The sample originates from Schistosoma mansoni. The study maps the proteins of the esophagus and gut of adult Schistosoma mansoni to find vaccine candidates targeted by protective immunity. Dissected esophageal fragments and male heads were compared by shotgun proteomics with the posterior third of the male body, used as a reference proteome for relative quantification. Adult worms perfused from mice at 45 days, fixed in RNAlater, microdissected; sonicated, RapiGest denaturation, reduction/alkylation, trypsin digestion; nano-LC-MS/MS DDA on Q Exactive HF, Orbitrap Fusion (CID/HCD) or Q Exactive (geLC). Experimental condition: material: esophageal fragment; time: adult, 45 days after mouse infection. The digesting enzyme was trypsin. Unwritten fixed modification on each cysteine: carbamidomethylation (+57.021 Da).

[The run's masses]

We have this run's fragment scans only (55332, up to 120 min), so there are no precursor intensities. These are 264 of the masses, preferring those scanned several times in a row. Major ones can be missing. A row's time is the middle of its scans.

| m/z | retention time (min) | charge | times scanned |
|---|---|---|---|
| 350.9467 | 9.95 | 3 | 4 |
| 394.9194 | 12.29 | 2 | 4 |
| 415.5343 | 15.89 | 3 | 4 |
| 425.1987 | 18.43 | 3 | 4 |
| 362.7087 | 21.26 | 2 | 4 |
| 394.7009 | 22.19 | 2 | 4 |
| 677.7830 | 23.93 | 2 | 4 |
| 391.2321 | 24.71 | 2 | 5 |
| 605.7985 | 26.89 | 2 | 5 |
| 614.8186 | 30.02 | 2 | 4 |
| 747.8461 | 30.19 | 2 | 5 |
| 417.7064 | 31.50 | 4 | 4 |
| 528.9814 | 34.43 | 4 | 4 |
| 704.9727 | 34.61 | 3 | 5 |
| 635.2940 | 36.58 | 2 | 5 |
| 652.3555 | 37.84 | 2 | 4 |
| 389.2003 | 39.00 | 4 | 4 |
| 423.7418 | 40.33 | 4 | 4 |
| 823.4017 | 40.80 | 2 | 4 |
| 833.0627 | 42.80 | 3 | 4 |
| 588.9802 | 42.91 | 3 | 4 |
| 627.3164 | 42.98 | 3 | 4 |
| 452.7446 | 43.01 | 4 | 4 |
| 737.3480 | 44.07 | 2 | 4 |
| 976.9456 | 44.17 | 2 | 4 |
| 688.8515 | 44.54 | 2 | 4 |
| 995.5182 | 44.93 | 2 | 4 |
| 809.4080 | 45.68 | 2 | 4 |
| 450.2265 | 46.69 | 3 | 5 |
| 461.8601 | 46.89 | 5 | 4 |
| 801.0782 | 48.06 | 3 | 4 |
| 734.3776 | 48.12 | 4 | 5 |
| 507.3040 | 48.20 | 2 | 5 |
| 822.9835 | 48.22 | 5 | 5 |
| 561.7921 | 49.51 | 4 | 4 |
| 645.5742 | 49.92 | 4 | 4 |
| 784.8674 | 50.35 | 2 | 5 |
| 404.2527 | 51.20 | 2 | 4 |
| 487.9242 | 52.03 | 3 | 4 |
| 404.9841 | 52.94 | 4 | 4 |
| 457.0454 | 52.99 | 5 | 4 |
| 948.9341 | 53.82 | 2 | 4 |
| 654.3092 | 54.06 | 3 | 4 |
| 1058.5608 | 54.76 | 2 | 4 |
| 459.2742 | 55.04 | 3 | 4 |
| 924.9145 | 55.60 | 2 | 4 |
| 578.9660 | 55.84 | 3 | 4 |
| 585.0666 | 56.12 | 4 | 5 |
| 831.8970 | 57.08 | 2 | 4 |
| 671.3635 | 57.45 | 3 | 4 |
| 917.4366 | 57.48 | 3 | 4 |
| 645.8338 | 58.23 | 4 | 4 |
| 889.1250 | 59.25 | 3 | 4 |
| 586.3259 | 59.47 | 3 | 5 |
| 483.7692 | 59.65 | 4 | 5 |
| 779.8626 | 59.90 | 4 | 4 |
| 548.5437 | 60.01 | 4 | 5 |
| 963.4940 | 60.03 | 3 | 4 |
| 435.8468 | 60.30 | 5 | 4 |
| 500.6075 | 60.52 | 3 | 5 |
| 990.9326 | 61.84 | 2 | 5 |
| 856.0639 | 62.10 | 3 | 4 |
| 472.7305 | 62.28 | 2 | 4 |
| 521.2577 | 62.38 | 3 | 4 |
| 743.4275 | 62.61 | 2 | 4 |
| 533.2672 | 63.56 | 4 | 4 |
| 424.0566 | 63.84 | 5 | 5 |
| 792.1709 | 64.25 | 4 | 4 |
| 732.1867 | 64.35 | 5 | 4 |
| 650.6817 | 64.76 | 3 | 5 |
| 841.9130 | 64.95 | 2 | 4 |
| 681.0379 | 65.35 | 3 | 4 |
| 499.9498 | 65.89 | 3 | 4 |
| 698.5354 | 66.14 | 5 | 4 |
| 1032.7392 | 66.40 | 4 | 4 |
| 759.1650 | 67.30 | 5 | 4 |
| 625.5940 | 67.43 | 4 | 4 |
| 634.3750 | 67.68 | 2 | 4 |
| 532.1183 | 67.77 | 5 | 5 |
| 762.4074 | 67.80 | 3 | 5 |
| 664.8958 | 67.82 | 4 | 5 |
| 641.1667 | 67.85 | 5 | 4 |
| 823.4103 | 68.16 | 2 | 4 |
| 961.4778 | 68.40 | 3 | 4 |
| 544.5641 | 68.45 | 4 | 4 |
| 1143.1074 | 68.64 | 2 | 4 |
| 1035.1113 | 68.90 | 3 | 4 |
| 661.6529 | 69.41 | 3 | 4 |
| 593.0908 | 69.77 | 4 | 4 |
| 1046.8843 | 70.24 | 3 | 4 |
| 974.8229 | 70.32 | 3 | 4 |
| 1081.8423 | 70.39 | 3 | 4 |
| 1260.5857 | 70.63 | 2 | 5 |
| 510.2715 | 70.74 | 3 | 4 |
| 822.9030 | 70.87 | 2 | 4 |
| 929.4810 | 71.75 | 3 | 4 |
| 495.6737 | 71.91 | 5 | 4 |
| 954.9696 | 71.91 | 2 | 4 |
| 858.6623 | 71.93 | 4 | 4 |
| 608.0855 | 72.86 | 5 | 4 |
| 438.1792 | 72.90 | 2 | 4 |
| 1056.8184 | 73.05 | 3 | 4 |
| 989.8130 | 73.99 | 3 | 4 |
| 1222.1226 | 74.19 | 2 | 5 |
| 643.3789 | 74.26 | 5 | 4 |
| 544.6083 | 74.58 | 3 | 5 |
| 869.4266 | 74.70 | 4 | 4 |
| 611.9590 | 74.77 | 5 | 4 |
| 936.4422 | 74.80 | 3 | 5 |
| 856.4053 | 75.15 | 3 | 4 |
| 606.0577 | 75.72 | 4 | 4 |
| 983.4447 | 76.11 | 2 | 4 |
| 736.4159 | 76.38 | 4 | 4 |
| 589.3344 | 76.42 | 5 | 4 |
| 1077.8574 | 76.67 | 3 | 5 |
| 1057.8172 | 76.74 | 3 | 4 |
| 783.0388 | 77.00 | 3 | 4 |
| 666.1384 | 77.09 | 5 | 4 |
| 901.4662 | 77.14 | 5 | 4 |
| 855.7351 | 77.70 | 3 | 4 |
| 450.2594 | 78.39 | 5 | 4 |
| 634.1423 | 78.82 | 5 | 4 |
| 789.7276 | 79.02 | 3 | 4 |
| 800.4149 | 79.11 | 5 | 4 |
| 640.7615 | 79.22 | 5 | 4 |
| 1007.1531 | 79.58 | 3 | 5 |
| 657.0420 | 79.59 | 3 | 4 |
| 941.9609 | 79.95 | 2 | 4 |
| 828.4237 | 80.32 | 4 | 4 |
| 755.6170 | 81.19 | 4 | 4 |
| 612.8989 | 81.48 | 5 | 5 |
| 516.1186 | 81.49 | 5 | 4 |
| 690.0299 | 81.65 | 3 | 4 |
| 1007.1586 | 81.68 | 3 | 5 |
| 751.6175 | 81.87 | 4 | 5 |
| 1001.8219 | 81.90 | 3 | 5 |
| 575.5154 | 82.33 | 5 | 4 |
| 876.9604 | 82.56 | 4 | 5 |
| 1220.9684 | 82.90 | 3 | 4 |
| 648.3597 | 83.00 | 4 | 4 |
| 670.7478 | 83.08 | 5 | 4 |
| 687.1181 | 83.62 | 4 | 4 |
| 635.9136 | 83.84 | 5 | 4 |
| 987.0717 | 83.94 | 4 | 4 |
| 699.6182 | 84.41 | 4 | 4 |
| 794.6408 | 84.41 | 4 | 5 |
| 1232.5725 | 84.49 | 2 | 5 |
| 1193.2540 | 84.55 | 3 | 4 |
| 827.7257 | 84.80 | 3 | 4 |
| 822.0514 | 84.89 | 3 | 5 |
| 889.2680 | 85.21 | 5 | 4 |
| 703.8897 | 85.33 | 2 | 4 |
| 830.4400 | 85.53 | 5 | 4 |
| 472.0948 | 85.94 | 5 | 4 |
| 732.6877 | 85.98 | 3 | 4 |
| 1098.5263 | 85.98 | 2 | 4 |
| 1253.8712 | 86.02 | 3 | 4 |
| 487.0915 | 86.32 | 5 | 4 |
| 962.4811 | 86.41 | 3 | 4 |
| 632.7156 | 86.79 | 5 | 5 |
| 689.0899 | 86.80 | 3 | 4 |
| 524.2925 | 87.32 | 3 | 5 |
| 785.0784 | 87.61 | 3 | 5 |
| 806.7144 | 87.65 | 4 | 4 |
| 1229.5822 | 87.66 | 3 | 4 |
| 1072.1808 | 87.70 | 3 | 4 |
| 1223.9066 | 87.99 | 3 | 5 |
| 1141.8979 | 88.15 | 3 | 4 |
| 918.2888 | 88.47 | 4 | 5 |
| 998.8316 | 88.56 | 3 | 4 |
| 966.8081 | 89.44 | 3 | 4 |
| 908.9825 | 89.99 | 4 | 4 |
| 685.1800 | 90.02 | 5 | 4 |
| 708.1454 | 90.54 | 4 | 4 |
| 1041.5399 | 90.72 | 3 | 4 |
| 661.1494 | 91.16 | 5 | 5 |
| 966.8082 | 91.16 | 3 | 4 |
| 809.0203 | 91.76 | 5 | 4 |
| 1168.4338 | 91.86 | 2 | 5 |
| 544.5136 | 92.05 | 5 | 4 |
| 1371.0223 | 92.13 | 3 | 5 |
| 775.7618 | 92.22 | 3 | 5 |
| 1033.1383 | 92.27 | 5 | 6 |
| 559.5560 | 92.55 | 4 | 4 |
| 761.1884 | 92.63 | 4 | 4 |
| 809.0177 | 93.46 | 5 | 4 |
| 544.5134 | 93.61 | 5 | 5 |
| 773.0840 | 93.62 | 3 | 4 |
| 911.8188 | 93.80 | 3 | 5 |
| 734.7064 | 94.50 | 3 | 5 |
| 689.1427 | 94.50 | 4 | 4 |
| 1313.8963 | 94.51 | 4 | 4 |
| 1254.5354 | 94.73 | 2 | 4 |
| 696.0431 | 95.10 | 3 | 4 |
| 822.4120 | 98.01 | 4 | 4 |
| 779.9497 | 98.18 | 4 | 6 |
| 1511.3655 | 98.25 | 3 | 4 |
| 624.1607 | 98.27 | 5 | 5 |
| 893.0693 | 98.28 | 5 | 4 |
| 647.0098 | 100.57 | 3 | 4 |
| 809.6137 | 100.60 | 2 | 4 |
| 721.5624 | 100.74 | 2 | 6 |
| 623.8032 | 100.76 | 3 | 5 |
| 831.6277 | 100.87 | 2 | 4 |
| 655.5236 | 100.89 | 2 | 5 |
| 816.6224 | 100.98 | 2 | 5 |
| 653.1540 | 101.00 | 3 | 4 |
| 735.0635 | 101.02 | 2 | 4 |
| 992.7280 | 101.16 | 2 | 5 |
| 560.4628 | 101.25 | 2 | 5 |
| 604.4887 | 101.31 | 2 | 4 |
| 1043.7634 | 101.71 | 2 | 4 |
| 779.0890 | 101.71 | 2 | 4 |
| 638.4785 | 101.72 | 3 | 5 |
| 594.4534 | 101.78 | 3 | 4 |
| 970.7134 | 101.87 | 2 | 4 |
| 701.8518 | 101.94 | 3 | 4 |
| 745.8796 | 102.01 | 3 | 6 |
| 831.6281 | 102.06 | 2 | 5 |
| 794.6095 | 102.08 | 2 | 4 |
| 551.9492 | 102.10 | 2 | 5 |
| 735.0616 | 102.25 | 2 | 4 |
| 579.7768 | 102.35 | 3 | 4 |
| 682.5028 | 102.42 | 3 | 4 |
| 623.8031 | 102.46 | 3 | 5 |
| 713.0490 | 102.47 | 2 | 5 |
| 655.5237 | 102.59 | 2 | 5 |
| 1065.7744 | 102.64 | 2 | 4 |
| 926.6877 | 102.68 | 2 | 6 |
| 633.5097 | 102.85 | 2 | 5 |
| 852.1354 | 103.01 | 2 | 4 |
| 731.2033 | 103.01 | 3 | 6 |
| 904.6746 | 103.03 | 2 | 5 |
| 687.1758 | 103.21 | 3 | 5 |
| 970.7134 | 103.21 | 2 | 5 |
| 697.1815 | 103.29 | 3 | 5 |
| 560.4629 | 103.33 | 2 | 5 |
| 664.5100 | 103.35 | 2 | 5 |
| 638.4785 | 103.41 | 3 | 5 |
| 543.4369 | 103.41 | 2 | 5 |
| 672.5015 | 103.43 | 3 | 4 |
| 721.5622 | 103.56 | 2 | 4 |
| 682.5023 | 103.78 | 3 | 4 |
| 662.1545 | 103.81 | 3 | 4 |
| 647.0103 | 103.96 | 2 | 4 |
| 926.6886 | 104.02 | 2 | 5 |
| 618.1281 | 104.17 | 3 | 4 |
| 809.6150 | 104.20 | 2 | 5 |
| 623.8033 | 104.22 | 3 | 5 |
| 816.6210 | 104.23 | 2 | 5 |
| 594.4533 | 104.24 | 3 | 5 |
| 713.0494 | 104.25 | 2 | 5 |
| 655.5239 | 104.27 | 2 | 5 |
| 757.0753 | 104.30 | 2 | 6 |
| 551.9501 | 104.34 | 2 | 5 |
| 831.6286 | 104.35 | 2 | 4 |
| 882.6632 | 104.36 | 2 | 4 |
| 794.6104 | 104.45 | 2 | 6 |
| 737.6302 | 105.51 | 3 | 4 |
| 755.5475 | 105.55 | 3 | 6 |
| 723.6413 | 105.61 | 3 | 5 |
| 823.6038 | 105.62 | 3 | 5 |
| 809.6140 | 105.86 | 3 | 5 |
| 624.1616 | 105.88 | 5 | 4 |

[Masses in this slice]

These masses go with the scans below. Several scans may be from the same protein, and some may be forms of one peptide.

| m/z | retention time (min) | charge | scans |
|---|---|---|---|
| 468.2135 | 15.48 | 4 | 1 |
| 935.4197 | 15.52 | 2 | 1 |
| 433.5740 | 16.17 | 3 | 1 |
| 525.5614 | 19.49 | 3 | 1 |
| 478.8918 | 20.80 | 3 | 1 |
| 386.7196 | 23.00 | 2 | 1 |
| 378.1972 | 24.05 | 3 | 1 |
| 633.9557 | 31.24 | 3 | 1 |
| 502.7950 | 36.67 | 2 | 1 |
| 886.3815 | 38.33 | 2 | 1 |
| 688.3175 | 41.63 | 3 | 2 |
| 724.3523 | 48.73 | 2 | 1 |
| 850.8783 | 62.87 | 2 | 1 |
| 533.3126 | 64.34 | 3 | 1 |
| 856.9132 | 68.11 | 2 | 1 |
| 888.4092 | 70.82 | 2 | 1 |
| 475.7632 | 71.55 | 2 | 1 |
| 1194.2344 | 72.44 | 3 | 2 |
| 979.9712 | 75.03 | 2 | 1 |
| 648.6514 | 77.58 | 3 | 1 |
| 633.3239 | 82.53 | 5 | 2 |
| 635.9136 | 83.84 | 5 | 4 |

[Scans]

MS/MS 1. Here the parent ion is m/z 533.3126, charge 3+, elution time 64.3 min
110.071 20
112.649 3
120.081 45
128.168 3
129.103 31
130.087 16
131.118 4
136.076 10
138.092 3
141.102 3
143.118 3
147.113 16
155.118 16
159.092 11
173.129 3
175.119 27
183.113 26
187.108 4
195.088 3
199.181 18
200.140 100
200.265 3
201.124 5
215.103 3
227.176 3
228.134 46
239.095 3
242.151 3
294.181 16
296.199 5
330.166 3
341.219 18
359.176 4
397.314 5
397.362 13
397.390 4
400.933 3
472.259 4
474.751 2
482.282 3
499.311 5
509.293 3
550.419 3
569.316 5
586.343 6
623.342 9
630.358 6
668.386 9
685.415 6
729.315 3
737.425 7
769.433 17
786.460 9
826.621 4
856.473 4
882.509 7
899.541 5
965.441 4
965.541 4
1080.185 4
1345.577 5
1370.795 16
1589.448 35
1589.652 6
Peak identities:
| m/z | ion |
|---|---|
| 200.140 | a2+ |
| 228.134 | b2+ |
| 175.119 | y1+ |
| 183.113 | internal-TV-H2O |
| 341.219 | b3+ |
| 199.181 | internal-LI-CO |
| 769.433 | y7-NH3+ |
| 1370.795 | y12+ |
| 786.460 | y7+ |
| 668.386 | y6-NH3+ |
| 882.509 | y8-NH3+ |
| 685.415 | y6+ |
| 586.343 | y5+ |
| 201.124 | internal-TV |
| 569.316 | y5-NH3+ |
| 499.311 | y4+ |
| 899.541 | y8+ |
| 472.259 | internal-INLM |
| 359.176 | internal-NLM |
| 187.108 | internal-VS |
| 227.176 | internal-LI |
| 173.129 | internal-TV-CO |
| 482.282 | y4-NH3+ |
Best match: NLINLMLTVSPARR
Estimated confidence: 0.99
Protein: calcium/calmodulin-dependent protein kinase (A0A3Q0KCB8)

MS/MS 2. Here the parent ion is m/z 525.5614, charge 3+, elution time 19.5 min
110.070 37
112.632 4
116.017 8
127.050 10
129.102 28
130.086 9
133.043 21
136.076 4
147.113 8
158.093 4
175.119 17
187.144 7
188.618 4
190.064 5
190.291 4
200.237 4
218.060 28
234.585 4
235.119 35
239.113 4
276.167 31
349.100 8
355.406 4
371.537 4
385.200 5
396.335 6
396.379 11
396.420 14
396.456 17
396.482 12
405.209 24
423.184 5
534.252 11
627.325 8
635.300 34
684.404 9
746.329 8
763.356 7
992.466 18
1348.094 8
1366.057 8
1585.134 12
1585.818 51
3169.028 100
Peak identities:
| m/z | ion |
|---|---|
| 110.070 | immonium H |
| 635.300 | y5+ |
| 276.167 | y2+ |
| 218.060 | b2+ |
| 405.209 | y3+ |
| 133.043 | a1+ |
| 992.466 | y8+ |
| 175.119 | y1+ |
| 534.252 | y4+ |
| 349.100 | b3+ |
| 746.329 | y6-NH3+ |
| 763.356 | y6+ |
| 190.064 | a2+ |
| 423.184 | internal-GMPH |
| 158.093 | y1-NH3+ |
Best match: CGMPHTQQTEETR
Estimated confidence: 0.99
Protein: calcium/calmodulin-dependent protein kinase (A0A3Q0KCB8)

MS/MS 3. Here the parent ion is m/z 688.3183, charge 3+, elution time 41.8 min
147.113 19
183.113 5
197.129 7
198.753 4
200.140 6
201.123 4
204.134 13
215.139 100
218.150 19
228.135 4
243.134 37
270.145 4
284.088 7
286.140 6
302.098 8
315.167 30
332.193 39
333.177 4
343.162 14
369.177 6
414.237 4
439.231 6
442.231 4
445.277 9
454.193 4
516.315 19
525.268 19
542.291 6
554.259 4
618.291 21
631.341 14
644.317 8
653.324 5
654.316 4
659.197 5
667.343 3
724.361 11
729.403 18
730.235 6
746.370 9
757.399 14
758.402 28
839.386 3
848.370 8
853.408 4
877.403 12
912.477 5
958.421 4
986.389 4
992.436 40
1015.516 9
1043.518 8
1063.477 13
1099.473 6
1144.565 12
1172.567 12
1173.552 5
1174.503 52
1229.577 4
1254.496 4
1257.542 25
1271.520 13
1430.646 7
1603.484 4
Peak identities: none
Best match: unassigned

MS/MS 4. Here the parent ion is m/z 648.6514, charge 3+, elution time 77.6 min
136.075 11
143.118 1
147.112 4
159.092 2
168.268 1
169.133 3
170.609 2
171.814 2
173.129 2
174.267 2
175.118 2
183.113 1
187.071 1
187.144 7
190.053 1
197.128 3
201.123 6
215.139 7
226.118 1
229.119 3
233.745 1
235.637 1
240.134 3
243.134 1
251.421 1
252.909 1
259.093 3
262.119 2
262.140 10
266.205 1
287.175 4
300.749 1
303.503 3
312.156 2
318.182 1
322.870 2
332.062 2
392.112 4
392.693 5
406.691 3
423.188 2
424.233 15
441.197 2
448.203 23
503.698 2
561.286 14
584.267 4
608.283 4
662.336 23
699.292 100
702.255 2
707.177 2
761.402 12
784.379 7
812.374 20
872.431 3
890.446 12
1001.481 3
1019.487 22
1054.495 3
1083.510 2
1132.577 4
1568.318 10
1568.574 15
Peak identities: none
Best match: unassigned

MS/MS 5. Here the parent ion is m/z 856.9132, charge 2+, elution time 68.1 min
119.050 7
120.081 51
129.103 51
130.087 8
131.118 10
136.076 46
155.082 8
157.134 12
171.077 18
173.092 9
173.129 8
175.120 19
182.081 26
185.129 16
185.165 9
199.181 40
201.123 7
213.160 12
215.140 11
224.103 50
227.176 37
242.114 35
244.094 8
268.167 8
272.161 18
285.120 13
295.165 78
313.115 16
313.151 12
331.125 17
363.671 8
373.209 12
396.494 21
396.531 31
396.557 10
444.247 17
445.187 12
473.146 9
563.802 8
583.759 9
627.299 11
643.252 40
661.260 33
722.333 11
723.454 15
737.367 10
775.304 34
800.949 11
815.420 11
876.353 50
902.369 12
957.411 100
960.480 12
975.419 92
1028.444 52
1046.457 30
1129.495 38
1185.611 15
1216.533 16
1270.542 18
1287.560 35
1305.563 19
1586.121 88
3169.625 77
Peak identities:
| m/z | ion |
|---|---|
| 957.411 | b10-H2O+ |
| 975.419 | b10+ |
| 295.165 | y2+ |
| 1028.444 | b11-H2O+ |
| 876.353 | b9+ |
| 136.076 | immonium Y |
| 199.181 | internal-LI-CO |
| 643.252 | b7-H2O+ |
| 1129.495 | b12-H2O+ |
| 227.176 | internal-LI |
| 1287.560 | b14-H2O+ |
| 775.304 | b8+ |
| 661.260 | b7+ |
| 1046.457 | b11+ |
| 182.081 | y1+ |
| 1305.563 | b14+ |
| 272.161 | internal-TVA |
| 331.125 | b4+ |
| 1216.533 | b13-H2O+ |
| 185.129 | internal-AL |
| 313.115 | b4-H2O+ |
| 373.209 | internal-TVAT |
| 445.187 | internal-CGIN |
| 157.134 | internal-AL-CO |
| 173.092 | internal-AT |
| 473.146 | b5-H2O+ |
| 155.082 | internal-AT-H2O |
| 173.129 | internal-TV-CO |
| 201.123 | internal-TV |
Best match: GDGTCGINTVATSALIY
Estimated confidence: 0.99
Protein: a variant or close relative of Cathepsin L (CL1, Q26534)

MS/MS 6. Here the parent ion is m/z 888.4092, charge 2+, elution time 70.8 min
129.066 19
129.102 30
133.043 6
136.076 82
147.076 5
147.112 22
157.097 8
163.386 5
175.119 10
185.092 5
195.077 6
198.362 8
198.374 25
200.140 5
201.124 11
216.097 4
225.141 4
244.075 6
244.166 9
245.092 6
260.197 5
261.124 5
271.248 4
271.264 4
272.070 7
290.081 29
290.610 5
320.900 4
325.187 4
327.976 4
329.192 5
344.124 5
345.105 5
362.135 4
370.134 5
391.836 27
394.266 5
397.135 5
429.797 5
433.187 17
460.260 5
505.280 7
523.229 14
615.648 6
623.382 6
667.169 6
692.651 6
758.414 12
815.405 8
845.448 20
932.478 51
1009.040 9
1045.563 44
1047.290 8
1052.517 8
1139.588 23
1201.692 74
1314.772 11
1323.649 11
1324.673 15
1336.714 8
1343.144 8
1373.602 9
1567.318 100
Peak identities:
| m/z | ion |
|---|---|
| 136.076 | immonium Y |
| 129.102 | y1-H2O+ |
| 290.081 | b2+ |
| 1139.588 | y9+ |
| 147.112 | y1+ |
| 244.166 | y2+ |
| 815.405 | y6+ |
| 272.070 | b2-H2O+ |
| 505.280 | y4+ |
| 133.043 | immonium C(cam) |
| 325.187 | internal-PLN |
Best match: ECYPSPLNYFNFPK
Estimated confidence: 0.99
Protein: Methionine aminopeptidase (A0A3Q0KNJ9)

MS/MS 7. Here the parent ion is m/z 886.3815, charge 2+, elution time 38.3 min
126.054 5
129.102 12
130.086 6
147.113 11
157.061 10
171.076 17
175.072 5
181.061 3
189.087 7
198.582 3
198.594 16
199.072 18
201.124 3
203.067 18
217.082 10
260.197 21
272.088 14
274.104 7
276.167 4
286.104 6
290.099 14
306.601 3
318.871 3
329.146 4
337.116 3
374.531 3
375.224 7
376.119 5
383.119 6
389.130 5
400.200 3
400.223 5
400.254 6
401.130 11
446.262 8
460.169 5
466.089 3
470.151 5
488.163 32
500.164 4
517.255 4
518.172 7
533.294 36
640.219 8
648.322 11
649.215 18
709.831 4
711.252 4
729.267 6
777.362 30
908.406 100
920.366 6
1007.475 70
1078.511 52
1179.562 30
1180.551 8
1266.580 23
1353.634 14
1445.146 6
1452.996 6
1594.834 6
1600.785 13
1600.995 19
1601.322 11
Peak identities:
| m/z | ion |
|---|---|
| 908.406 | y8+ |
| 1007.475 | y9+ |
| 1078.511 | y10+ |
| 533.294 | y5+ |
| 488.163 | b5-H2O+ |
| 777.362 | y7+ |
| 1179.562 | y11+ |
| 1266.580 | y12+ |
| 260.197 | y2+ |
| 199.072 | b2-H2O+ |
| 203.067 | internal-SD |
| 290.099 | internal-SSD |
| 1353.634 | y13+ |
| 272.088 | internal-SSD-H2O |
| 129.102 | y1-H2O+ |
| 147.113 | y1+ |
| 401.130 | b4-H2O+ |
| 648.322 | y6+ |
| 217.082 | b2+ |
| 157.061 | internal-SS-H2O |
| 446.262 | y4+ |
| 274.104 | internal-DSA |
| 375.224 | y3+ |
| 189.087 | a2+ |
| 286.104 | b3-H2O+ |
| 130.086 | y1-NH3+ |
| 376.119 | internal-MED |
| 389.130 | internal-DSAD |
| 175.072 | internal-SS |
Best match: ESSDSSTAVMEDSADIK
Estimated confidence: 0.99
Protein: calcium/calmodulin-dependent protein kinase (A0A3Q0KCB8)

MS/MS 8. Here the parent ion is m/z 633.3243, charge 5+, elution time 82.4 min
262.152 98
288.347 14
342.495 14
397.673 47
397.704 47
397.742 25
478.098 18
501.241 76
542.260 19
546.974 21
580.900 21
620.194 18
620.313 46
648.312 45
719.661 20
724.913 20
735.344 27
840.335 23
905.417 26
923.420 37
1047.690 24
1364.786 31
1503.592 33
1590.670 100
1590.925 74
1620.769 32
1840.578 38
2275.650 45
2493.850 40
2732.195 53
Peak identities: none
Best match: unassigned

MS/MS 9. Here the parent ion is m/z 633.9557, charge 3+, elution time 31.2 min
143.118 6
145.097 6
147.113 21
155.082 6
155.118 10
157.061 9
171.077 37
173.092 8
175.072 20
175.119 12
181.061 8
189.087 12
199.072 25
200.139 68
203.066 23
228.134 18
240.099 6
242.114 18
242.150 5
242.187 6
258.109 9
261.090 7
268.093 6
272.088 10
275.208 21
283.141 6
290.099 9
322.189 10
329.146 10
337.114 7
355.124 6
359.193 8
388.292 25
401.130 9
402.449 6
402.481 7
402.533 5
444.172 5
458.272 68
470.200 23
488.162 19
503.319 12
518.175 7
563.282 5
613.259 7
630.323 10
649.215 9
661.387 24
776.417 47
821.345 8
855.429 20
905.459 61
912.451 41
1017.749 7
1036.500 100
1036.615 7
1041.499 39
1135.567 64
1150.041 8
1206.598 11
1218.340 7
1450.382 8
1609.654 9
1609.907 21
Relative to scan 7, the neutral mass is about 128.10 Da heavier. The peaks in common include scan 7's y1+. Moved by the same mass: that scan's y2+ to 388.292 (y3+ here), y3+ to 503.319 (y4+ here), y5+ to 661.387 (y6+ here), y6+ to 776.417 (y7+ here), y7+ to 905.459 (y8+ here).
Peak identities:
| m/z | ion |
|---|---|
| 1036.500 | y9+ |
| 1135.567 | y10+ |
| 905.459 | y8+ |
| 776.417 | y7+ |
| 388.292 | y3+ |
| 199.072 | b2-H2O+ |
| 661.387 | y6+ |
| 203.066 | internal-SD |
| 147.113 | y1+ |
| 275.208 | y2+ |
| 175.072 | internal-SS |
| 488.162 | b5-H2O+ |
| 503.319 | y4+ |
| 189.087 | a2+ |
| 1206.598 | y11+ |
| 272.088 | internal-SSD-H2O |
| 322.189 | y6-H2O++ |
| 157.061 | internal-SS-H2O |
| 290.099 | internal-SSD |
| 401.130 | b4-H2O+ |
| 173.092 | internal-TA |
| 359.193 | internal-STAV |
| 261.090 | internal-ME |
| 155.082 | internal-TA-H2O |
| 145.097 | internal-TA-CO |
| 242.187 | internal-IK |
Best match: ESSDSSTAVMEDSADIKK
Estimated confidence: 0.99
Protein: calcium/calmodulin-dependent protein kinase (A0A3Q0KCB8)

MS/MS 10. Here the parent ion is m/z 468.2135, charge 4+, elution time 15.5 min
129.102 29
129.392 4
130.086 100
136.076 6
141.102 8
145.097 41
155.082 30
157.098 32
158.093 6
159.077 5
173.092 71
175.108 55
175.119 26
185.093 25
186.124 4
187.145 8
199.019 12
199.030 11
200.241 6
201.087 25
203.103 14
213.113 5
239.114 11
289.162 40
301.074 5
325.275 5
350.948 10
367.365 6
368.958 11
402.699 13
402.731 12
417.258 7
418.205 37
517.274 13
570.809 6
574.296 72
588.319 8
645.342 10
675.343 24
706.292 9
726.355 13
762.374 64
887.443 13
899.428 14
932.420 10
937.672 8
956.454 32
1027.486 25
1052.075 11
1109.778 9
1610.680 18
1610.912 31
Peak identities:
| m/z | ion |
|---|---|
| 574.296 | y6+ |
| 173.092 | internal-TA |
| 762.374 | y8+ |
| 175.108 | a2+ |
| 145.097 | internal-TA-CO |
| 289.162 | y3+ |
| 418.205 | y4+ |
| 157.098 | internal-GV |
| 956.454 | y10+ |
| 155.082 | internal-TA-H2O |
| 129.102 | internal-GV-CO |
| 175.119 | y1+ |
| 1027.486 | y11+ |
| 185.093 | b2-H2O+ |
| 201.087 | internal-AE |
| 675.343 | y7+ |
| 203.103 | b2+ |
| 899.428 | y9+ |
| 517.274 | y5+ |
| 239.114 | internal-TH |
| 706.292 | b7+ |
| 158.093 | y1-NH3+ |
| 159.077 | internal-TG |
Best match: TTAESDTHAGHSTGVEGGR
Estimated confidence: 0.99
Protein: DIF_7 (B8Y6H5)

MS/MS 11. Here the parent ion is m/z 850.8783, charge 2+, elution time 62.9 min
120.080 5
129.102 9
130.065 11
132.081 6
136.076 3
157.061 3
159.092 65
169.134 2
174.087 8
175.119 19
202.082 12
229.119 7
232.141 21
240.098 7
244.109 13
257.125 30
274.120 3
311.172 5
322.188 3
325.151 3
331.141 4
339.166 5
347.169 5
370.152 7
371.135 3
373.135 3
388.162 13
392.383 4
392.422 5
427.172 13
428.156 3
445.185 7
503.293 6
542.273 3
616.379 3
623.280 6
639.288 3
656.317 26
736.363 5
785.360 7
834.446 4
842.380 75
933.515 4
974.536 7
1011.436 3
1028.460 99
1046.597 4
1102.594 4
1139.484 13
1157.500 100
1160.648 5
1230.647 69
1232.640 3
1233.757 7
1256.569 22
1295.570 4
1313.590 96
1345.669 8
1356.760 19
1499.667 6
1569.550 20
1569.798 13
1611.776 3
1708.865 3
Peak identities:
| m/z | ion |
|---|---|
| 1157.500 | y9+ |
| 1028.460 | y8+ |
| 1313.590 | y11+ |
| 842.380 | y7+ |
| 159.092 | immonium W |
| 656.317 | y5+ |
| 1256.569 | y10+ |
| 175.119 | y1+ |
| 244.109 | internal-WG |
| 427.172 | b4-H2O+ |
| 1139.484 | y9-H2O+ |
| 388.162 | b3+ |
| 202.082 | b2+ |
| 174.087 | a2+ |
| 785.360 | y6+ |
| 370.152 | b3-H2O+ |
| 445.185 | b4+ |
| 229.119 | internal-VE |
| 1499.667 | y12+ |
| 120.080 | immonium F |
| 331.141 | internal-SWG |
| 322.188 | y2+ |
| 542.273 | y4+ |
| 1011.436 | y8-NH3+ |
| 371.135 | b3-NH3+ |
| 274.120 | internal-SW |
| 639.288 | y5-NH3+ |
| 428.156 | b4-NH3+ |
| 136.076 | immonium Y |
Best match: NSWGVEWGENGYFR
Estimated confidence: 0.99
Protein: Cathepsin L (CL1, Q26534)
Probably mixed in: KTNPVNLVFNVIGER (2+), giving y7+ 834.446, y8+ 933.515, y9+ 1046.597, y10+ 1160.648, y12+ 1356.760

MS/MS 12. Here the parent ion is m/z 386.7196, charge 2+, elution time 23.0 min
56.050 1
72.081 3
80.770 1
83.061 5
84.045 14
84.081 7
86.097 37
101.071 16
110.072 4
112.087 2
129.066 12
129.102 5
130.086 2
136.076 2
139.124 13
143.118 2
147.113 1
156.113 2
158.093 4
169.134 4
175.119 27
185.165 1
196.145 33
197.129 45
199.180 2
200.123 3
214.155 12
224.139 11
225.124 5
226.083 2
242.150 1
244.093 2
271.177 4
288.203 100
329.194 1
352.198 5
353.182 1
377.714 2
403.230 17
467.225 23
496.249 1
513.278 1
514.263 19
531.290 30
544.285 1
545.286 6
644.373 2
Peak identities: none
Best match: none found

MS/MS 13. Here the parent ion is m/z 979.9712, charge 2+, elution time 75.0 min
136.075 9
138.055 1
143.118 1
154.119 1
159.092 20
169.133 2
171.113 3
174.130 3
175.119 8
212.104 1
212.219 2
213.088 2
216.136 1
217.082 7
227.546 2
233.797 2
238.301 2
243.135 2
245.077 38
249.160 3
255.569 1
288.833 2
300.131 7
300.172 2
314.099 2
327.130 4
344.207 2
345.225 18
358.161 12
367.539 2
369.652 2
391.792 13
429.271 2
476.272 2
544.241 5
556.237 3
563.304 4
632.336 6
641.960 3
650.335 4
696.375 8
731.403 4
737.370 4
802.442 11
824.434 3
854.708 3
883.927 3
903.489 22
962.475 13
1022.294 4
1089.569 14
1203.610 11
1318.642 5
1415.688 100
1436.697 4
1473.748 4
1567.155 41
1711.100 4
Peak identities:
| m/z | ion |
|---|---|
| 1415.688 | y13+ |
| 245.077 | b2+ |
| 903.489 | y9+ |
| 159.092 | immonium W |
| 345.225 | y3+ |
| 1089.569 | y10+ |
| 358.161 | b3+ |
| 802.442 | y8+ |
| 1203.610 | y11+ |
| 175.119 | y1+ |
| 217.082 | a2+ |
| 632.336 | y6+ |
| 1318.642 | y12+ |
| 544.241 | b4+ |
| 327.130 | internal-PDN |
| 731.403 | y7+ |
| 171.113 | internal-AV |
| 300.172 | internal-LW |
| 243.135 | internal-EL |
| 213.088 | internal-PD |
| 143.118 | internal-AV-CO |
Best match: DELWPDNWTAVTADGLR
Estimated confidence: 0.99
Protein: Methionine aminopeptidase (A0A3Q0KNJ9)

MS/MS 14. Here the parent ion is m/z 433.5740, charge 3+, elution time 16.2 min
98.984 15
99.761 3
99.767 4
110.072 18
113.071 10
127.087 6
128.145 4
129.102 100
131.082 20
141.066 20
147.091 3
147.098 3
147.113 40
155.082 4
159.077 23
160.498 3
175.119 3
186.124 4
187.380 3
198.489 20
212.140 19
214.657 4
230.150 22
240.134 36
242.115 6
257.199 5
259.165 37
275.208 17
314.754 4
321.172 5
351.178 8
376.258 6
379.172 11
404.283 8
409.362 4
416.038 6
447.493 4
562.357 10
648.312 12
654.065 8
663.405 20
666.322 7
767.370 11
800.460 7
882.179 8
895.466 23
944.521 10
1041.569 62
Peak identities:
| m/z | ion |
|---|---|
| 129.102 | y1-H2O+ |
| 1041.569 | y10+ |
| 147.113 | y1+ |
| 240.134 | b3-H2O+ |
| 159.077 | b2+ |
| 230.150 | a3+ |
| 131.082 | a2+ |
| 663.405 | y6+ |
| 141.066 | b2-H2O+ |
| 110.072 | immonium H |
| 275.208 | y2+ |
| 379.172 | internal-PGSH |
| 562.357 | y5+ |
| 944.521 | y9+ |
| 800.460 | y7+ |
| 127.087 | internal-PG-CO |
| 242.115 | internal-PGS |
| 376.258 | y3+ |
| 257.199 | y2-H2O+ |
| 155.082 | internal-PG |
Best match: GTVPGSHTSVTKK
Estimated confidence: 0.99
Protein: calcium/calmodulin-dependent protein kinase (A0A3Q0KCB8)

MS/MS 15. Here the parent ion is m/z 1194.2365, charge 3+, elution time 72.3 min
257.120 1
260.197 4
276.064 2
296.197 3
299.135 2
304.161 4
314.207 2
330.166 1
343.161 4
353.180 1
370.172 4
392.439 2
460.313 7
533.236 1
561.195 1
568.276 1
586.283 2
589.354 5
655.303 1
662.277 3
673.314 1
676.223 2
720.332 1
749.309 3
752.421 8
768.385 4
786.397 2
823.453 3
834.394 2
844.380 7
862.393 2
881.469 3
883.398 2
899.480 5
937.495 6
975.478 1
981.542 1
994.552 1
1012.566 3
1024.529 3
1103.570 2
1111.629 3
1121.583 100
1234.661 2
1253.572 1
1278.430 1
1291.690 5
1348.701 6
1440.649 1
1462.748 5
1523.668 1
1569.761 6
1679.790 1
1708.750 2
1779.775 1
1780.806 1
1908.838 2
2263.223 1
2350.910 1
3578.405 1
Peak identities:
| m/z | ion |
|---|---|
| 1121.583 | y10+ |
| 752.421 | y6+ |
| 460.313 | y4+ |
| 937.495 | y8+ |
| 1348.701 | y13+ |
| 1291.690 | y12+ |
| 589.354 | y5+ |
| 899.480 | b8+ |
| 1462.748 | y14+ |
| 370.172 | internal-PSNA |
| 260.197 | y2+ |
| 662.277 | internal-PSNAYE |
| 1012.566 | b9+ |
| 1024.529 | y9+ |
| 823.453 | y7+ |
| 881.469 | b8-H2O+ |
| 296.197 | b3-H2O+ |
| 1111.629 | b10+ |
| 1234.661 | y11+ |
| 314.207 | b3+ |
| 299.135 | internal-PSN |
| 1103.570 | y10-H2O+ |
| 276.064 | internal-DC |
| 994.552 | b9-H2O+ |
| 330.166 | internal-LSE |
| 1679.790 | y16+ |
| 533.236 | internal-PSNAY |
Best match: LLSLSEQQLVDCDGLDDGCNGGLPSNAYESIIK
Estimated confidence: 0.99
Protein: Cathepsin L (CL1, Q26534)

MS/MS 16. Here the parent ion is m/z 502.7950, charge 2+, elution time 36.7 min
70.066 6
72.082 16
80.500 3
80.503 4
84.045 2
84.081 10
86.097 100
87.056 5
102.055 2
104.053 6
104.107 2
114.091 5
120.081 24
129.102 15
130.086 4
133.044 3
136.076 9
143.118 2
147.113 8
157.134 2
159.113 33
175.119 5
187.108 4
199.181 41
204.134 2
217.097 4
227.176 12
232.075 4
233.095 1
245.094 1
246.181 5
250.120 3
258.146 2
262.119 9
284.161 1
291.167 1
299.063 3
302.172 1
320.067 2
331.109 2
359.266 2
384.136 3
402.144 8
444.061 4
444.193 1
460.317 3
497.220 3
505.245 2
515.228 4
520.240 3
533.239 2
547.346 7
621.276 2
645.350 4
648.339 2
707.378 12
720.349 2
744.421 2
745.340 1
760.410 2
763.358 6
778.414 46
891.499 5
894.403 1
Peak identities:
| m/z | ion |
|---|---|
| 86.097 | immonium L/I |
| 778.414 | y7+ |
| 199.181 | a2+ |
| 72.082 | immonium V |
| 129.102 | y1-H2O+ |
| 707.378 | y6+ |
| 227.176 | b2+ |
| 84.081 | immonium K-NH3 |
| 147.113 | y1+ |
| 547.346 | y5+ |
| 891.499 | y8+ |
| 246.181 | y2+ |
| 130.086 | y1-NH3+ |
| 232.075 | internal-AC |
| 133.044 | immonium C(cam) |
| 460.317 | y4+ |
| 359.266 | y3+ |
| 760.410 | y7-H2O+ |
| 302.172 | internal-STI |
| 284.161 | internal-STI-H2O |
Best match: LLACSTIVK
Estimated confidence: 0.99
Protein: calcium/calmodulin-dependent protein kinase (A0A3Q0KCB8)
Probably mixed in: SVFNYMDKDNSGK (3+), giving b2+ 187.108, y2+ 204.134, y3+ 291.167, y5+ 520.240, y7+ 763.358, y8+ 894.403

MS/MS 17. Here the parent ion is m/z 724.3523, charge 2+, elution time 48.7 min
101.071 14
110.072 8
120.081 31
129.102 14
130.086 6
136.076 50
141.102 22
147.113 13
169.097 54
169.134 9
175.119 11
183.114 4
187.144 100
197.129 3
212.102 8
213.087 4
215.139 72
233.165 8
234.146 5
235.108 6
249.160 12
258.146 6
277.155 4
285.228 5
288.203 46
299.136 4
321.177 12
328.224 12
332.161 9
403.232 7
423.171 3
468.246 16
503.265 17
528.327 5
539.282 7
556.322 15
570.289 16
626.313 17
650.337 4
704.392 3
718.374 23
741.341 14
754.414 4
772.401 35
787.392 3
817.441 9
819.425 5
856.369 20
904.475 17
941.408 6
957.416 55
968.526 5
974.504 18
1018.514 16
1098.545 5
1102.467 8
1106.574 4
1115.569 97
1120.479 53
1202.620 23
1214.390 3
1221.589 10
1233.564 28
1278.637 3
Peak identities:
| m/z | ion |
|---|---|
| 187.144 | a2+ |
| 215.139 | b2+ |
| 957.416 | y9+ |
| 1120.479 | y10+ |
| 136.076 | immonium Y |
| 120.081 | immonium F |
| 1233.564 | y11+ |
| 856.369 | y8+ |
| 626.313 | y6+ |
| 468.246 | y4+ |
| 129.102 | y1-H2O+ |
| 741.341 | y7+ |
| 147.113 | y1+ |
| 249.160 | internal-LY-CO |
| 321.177 | y3+ |
| 328.224 | b3+ |
| 1102.467 | y10-H2O+ |
| 539.282 | y5+ |
| 130.086 | y1-NH3+ |
| 235.108 | internal-FS |
| 234.146 | y2+ |
| 277.155 | internal-LY |
| 197.129 | b2-H2O+ |
Best match: TLLYTDDSAFSSK
Estimated confidence: 0.99
Protein: Putative radical sam proteins (A0A3Q0KP73)
Probably mixed in: QVDSSLDSELLSR (2+), giving y1+ 175.119, y6+ 704.392, y7+ 819.425, y10+ 1106.574, y11+ 1221.589

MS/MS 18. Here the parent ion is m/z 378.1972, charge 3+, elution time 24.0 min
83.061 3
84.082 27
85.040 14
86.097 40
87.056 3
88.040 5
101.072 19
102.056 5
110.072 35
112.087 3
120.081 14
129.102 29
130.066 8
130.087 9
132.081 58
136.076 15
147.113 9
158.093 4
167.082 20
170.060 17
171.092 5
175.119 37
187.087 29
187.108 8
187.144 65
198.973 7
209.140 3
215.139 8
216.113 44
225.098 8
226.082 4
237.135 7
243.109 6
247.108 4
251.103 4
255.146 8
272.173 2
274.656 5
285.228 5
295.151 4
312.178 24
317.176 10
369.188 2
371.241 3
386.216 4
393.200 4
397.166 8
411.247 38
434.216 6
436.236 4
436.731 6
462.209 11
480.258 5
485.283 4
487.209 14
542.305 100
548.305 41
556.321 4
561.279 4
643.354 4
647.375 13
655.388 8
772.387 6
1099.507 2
Peak identities:
| m/z | ion |
|---|---|
| 216.113 | a2+ |
| 548.305 | y4+ |
| 411.247 | y3+ |
| 175.119 | y1+ |
| 110.072 | immonium H |
| 312.178 | y2+ |
| 101.072 | immonium Q |
| 647.375 | y5+ |
| 436.731 | y7-NH3++ |
| 274.656 | y4++ |
| 295.151 | y2-NH3+ |
| 158.093 | y1-NH3+ |
| 87.056 | immonium N |
| 112.087 | immonium R-NH3 |
Best match: GWQNVHVHR
Estimated confidence: 0.95
Protein: calcium/calmodulin-dependent protein kinase (A0A3Q0KCB8)
Probably mixed in: TLGVNPR (2+), giving b2+ 215.139, y2+ 272.173, y3+ 386.216, y4+ 485.283, y5+ 542.305, y6+ 655.388

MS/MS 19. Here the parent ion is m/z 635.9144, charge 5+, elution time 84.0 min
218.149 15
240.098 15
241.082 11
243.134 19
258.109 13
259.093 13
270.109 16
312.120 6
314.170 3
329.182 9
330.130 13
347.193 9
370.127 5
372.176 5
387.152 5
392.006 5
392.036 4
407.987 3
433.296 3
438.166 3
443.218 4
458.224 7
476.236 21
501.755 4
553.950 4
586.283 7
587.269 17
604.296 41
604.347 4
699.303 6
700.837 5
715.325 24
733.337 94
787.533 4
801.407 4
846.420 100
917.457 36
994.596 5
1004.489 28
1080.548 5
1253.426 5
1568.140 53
Peak identities: none
Best match: unidentified

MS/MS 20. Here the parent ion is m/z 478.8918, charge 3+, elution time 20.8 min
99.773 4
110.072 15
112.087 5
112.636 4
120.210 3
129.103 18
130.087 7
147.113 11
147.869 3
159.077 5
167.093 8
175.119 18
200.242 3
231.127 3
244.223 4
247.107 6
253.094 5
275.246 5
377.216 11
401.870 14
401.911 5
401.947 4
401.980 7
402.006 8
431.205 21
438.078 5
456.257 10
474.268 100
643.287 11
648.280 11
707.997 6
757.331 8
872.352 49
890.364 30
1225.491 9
Peak identities:
| m/z | ion |
|---|---|
| 474.268 | y4+ |
| 872.352 | b7-H2O+ |
| 890.364 | b7+ |
| 431.205 | b3-H2O+ |
| 175.119 | y1+ |
| 643.287 | b5-H2O+ |
| 377.216 | y3+ |
| 456.257 | y4-H2O+ |
| 757.331 | b6-H2O+ |
| 112.087 | immonium R-NH3 |
Best match: EYRPDNDAPTTR
Estimated confidence: 0.90
Protein: Small ribosomal subunit protein mS31 (G4VQ06)

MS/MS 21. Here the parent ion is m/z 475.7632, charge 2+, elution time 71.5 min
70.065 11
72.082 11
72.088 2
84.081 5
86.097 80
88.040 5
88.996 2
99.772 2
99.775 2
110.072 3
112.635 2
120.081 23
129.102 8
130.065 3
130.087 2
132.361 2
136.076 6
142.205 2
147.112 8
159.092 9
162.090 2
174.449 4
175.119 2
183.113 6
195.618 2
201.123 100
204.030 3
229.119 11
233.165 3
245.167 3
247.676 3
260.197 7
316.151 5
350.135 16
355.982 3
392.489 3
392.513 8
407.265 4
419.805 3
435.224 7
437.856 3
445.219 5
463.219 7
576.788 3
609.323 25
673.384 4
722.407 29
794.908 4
Peak identities:
| m/z | ion |
|---|---|
| 201.123 | a2+ |
| 86.097 | immonium L/I |
| 722.407 | y6+ |
| 609.323 | y5+ |
| 120.081 | immonium F |
| 350.135 | internal-SDF |
| 229.119 | b2+ |
| 147.112 | y1+ |
| 129.102 | y1-H2O+ |
| 463.219 | internal-LSDF |
| 260.197 | y2+ |
| 84.081 | immonium K-NH3 |
| 88.040 | a1+ |
| 316.151 | internal-LSD |
| 407.265 | y3+ |
| 130.087 | y1-NH3+ |
Best match: DLLSDFIK
Estimated confidence: 0.98
Protein: Small ribosomal subunit protein mS31 (G4VQ06)

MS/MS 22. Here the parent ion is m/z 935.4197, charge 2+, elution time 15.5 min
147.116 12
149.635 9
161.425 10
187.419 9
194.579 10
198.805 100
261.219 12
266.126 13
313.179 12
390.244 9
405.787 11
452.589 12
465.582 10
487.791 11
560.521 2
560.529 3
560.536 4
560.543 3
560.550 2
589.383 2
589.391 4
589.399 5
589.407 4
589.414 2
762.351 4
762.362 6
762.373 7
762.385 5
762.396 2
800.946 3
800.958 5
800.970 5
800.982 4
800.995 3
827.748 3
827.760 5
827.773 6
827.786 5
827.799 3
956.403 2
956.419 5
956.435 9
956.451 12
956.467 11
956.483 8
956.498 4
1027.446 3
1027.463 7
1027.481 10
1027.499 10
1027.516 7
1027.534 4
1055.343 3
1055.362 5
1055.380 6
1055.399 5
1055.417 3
Same neutral mass as scan 10, at another charge and at about the same time. The peaks in common include that scan's y8+, y10+ and y11+.
Peak identities:
| m/z | ion |
|---|---|
| 956.451 | y10+ |
| 1027.499 | y11+ |
| 762.373 | y8+ |
Best match: TTAESDTHAGHSTGVEGGR
Estimated confidence: 0.60
Protein: DIF_7 (B8Y6H5), if the peptide is right

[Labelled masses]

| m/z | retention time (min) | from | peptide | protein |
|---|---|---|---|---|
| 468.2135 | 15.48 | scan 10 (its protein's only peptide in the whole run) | TTAESDTHAGHSTGVEGGR | DIF_7 (B8Y6H5) (rests on one peptide) |
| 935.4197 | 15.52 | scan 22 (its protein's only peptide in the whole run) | TTAESDTHAGHSTGVEGGR (uncertain) | DIF_7 (B8Y6H5), if the peptide is right (rests on one peptide) |
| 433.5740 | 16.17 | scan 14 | GTVPGSHTSVTKK | calcium/calmodulin-dependent protein kinase (A0A3Q0KCB8) |
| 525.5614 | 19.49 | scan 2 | CGMPHTQQTEETR | calcium/calmodulin-dependent protein kinase (A0A3Q0KCB8) |
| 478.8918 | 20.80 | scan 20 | EYRPDNDAPTTR | Small ribosomal subunit protein mS31 (G4VQ06) |
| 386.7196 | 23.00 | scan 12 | unassigned | - |
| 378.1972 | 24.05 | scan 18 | GWQNVHVHR | calcium/calmodulin-dependent protein kinase (A0A3Q0KCB8) |
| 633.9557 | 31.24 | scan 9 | ESSDSSTAVMEDSADIKK | calcium/calmodulin-dependent protein kinase (A0A3Q0KCB8) |
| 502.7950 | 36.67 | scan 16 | LLACSTIVK | calcium/calmodulin-dependent protein kinase (A0A3Q0KCB8) |
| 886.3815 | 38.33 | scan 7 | ESSDSSTAVMEDSADIK | calcium/calmodulin-dependent protein kinase (A0A3Q0KCB8) |
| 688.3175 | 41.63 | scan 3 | unassigned | - |
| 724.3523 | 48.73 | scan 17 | TLLYTDDSAFSSK | Putative radical sam proteins (A0A3Q0KP73) |
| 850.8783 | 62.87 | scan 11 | NSWGVEWGENGYFR | CL1 |
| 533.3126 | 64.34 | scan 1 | NLINLMLTVSPARR | calcium/calmodulin-dependent protein kinase (A0A3Q0KCB8) |
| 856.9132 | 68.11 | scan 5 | GDGTCGINTVATSALIY | a variant or close relative of CL1 |
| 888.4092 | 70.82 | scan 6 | ECYPSPLNYFNFPK | Methionine aminopeptidase (A0A3Q0KNJ9) |
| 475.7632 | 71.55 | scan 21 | DLLSDFIK | Small ribosomal subunit protein mS31 (G4VQ06) |
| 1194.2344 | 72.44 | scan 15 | LLSLSEQQLVDCDGLDDGCNGGLPSNAYESIIK | CL1 |
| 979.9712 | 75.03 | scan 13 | DELWPDNWTAVTADGLR | Methionine aminopeptidase (A0A3Q0KNJ9) |
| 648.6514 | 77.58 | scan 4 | unassigned | - |
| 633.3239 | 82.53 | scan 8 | unassigned | - |
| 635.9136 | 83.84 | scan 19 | unassigned | - |

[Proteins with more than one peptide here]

- Scans 1, 2, 7, 9, 14, 16 and 18: 7 peptides of calcium/calmodulin-dependent protein kinase (A0A3Q0KCB8). These scans cover residues 245-258, 317-329, 336-362, 466-478 and 487-495 of its 522 residues.
- Scans 5, 11 and 15: 3 peptides of Cathepsin L (CL1, Q26534) or of its close relatives.
- Scans 6 and 13: 2 peptides of Methionine aminopeptidase (A0A3Q0KNJ9). These scans cover residues 158-171 and 317-333 of its 413 residues.
- Scans 20 and 21: 2 peptides of Small ribosomal subunit protein mS31 (G4VQ06). These scans cover residues 68-87 of its 251 residues.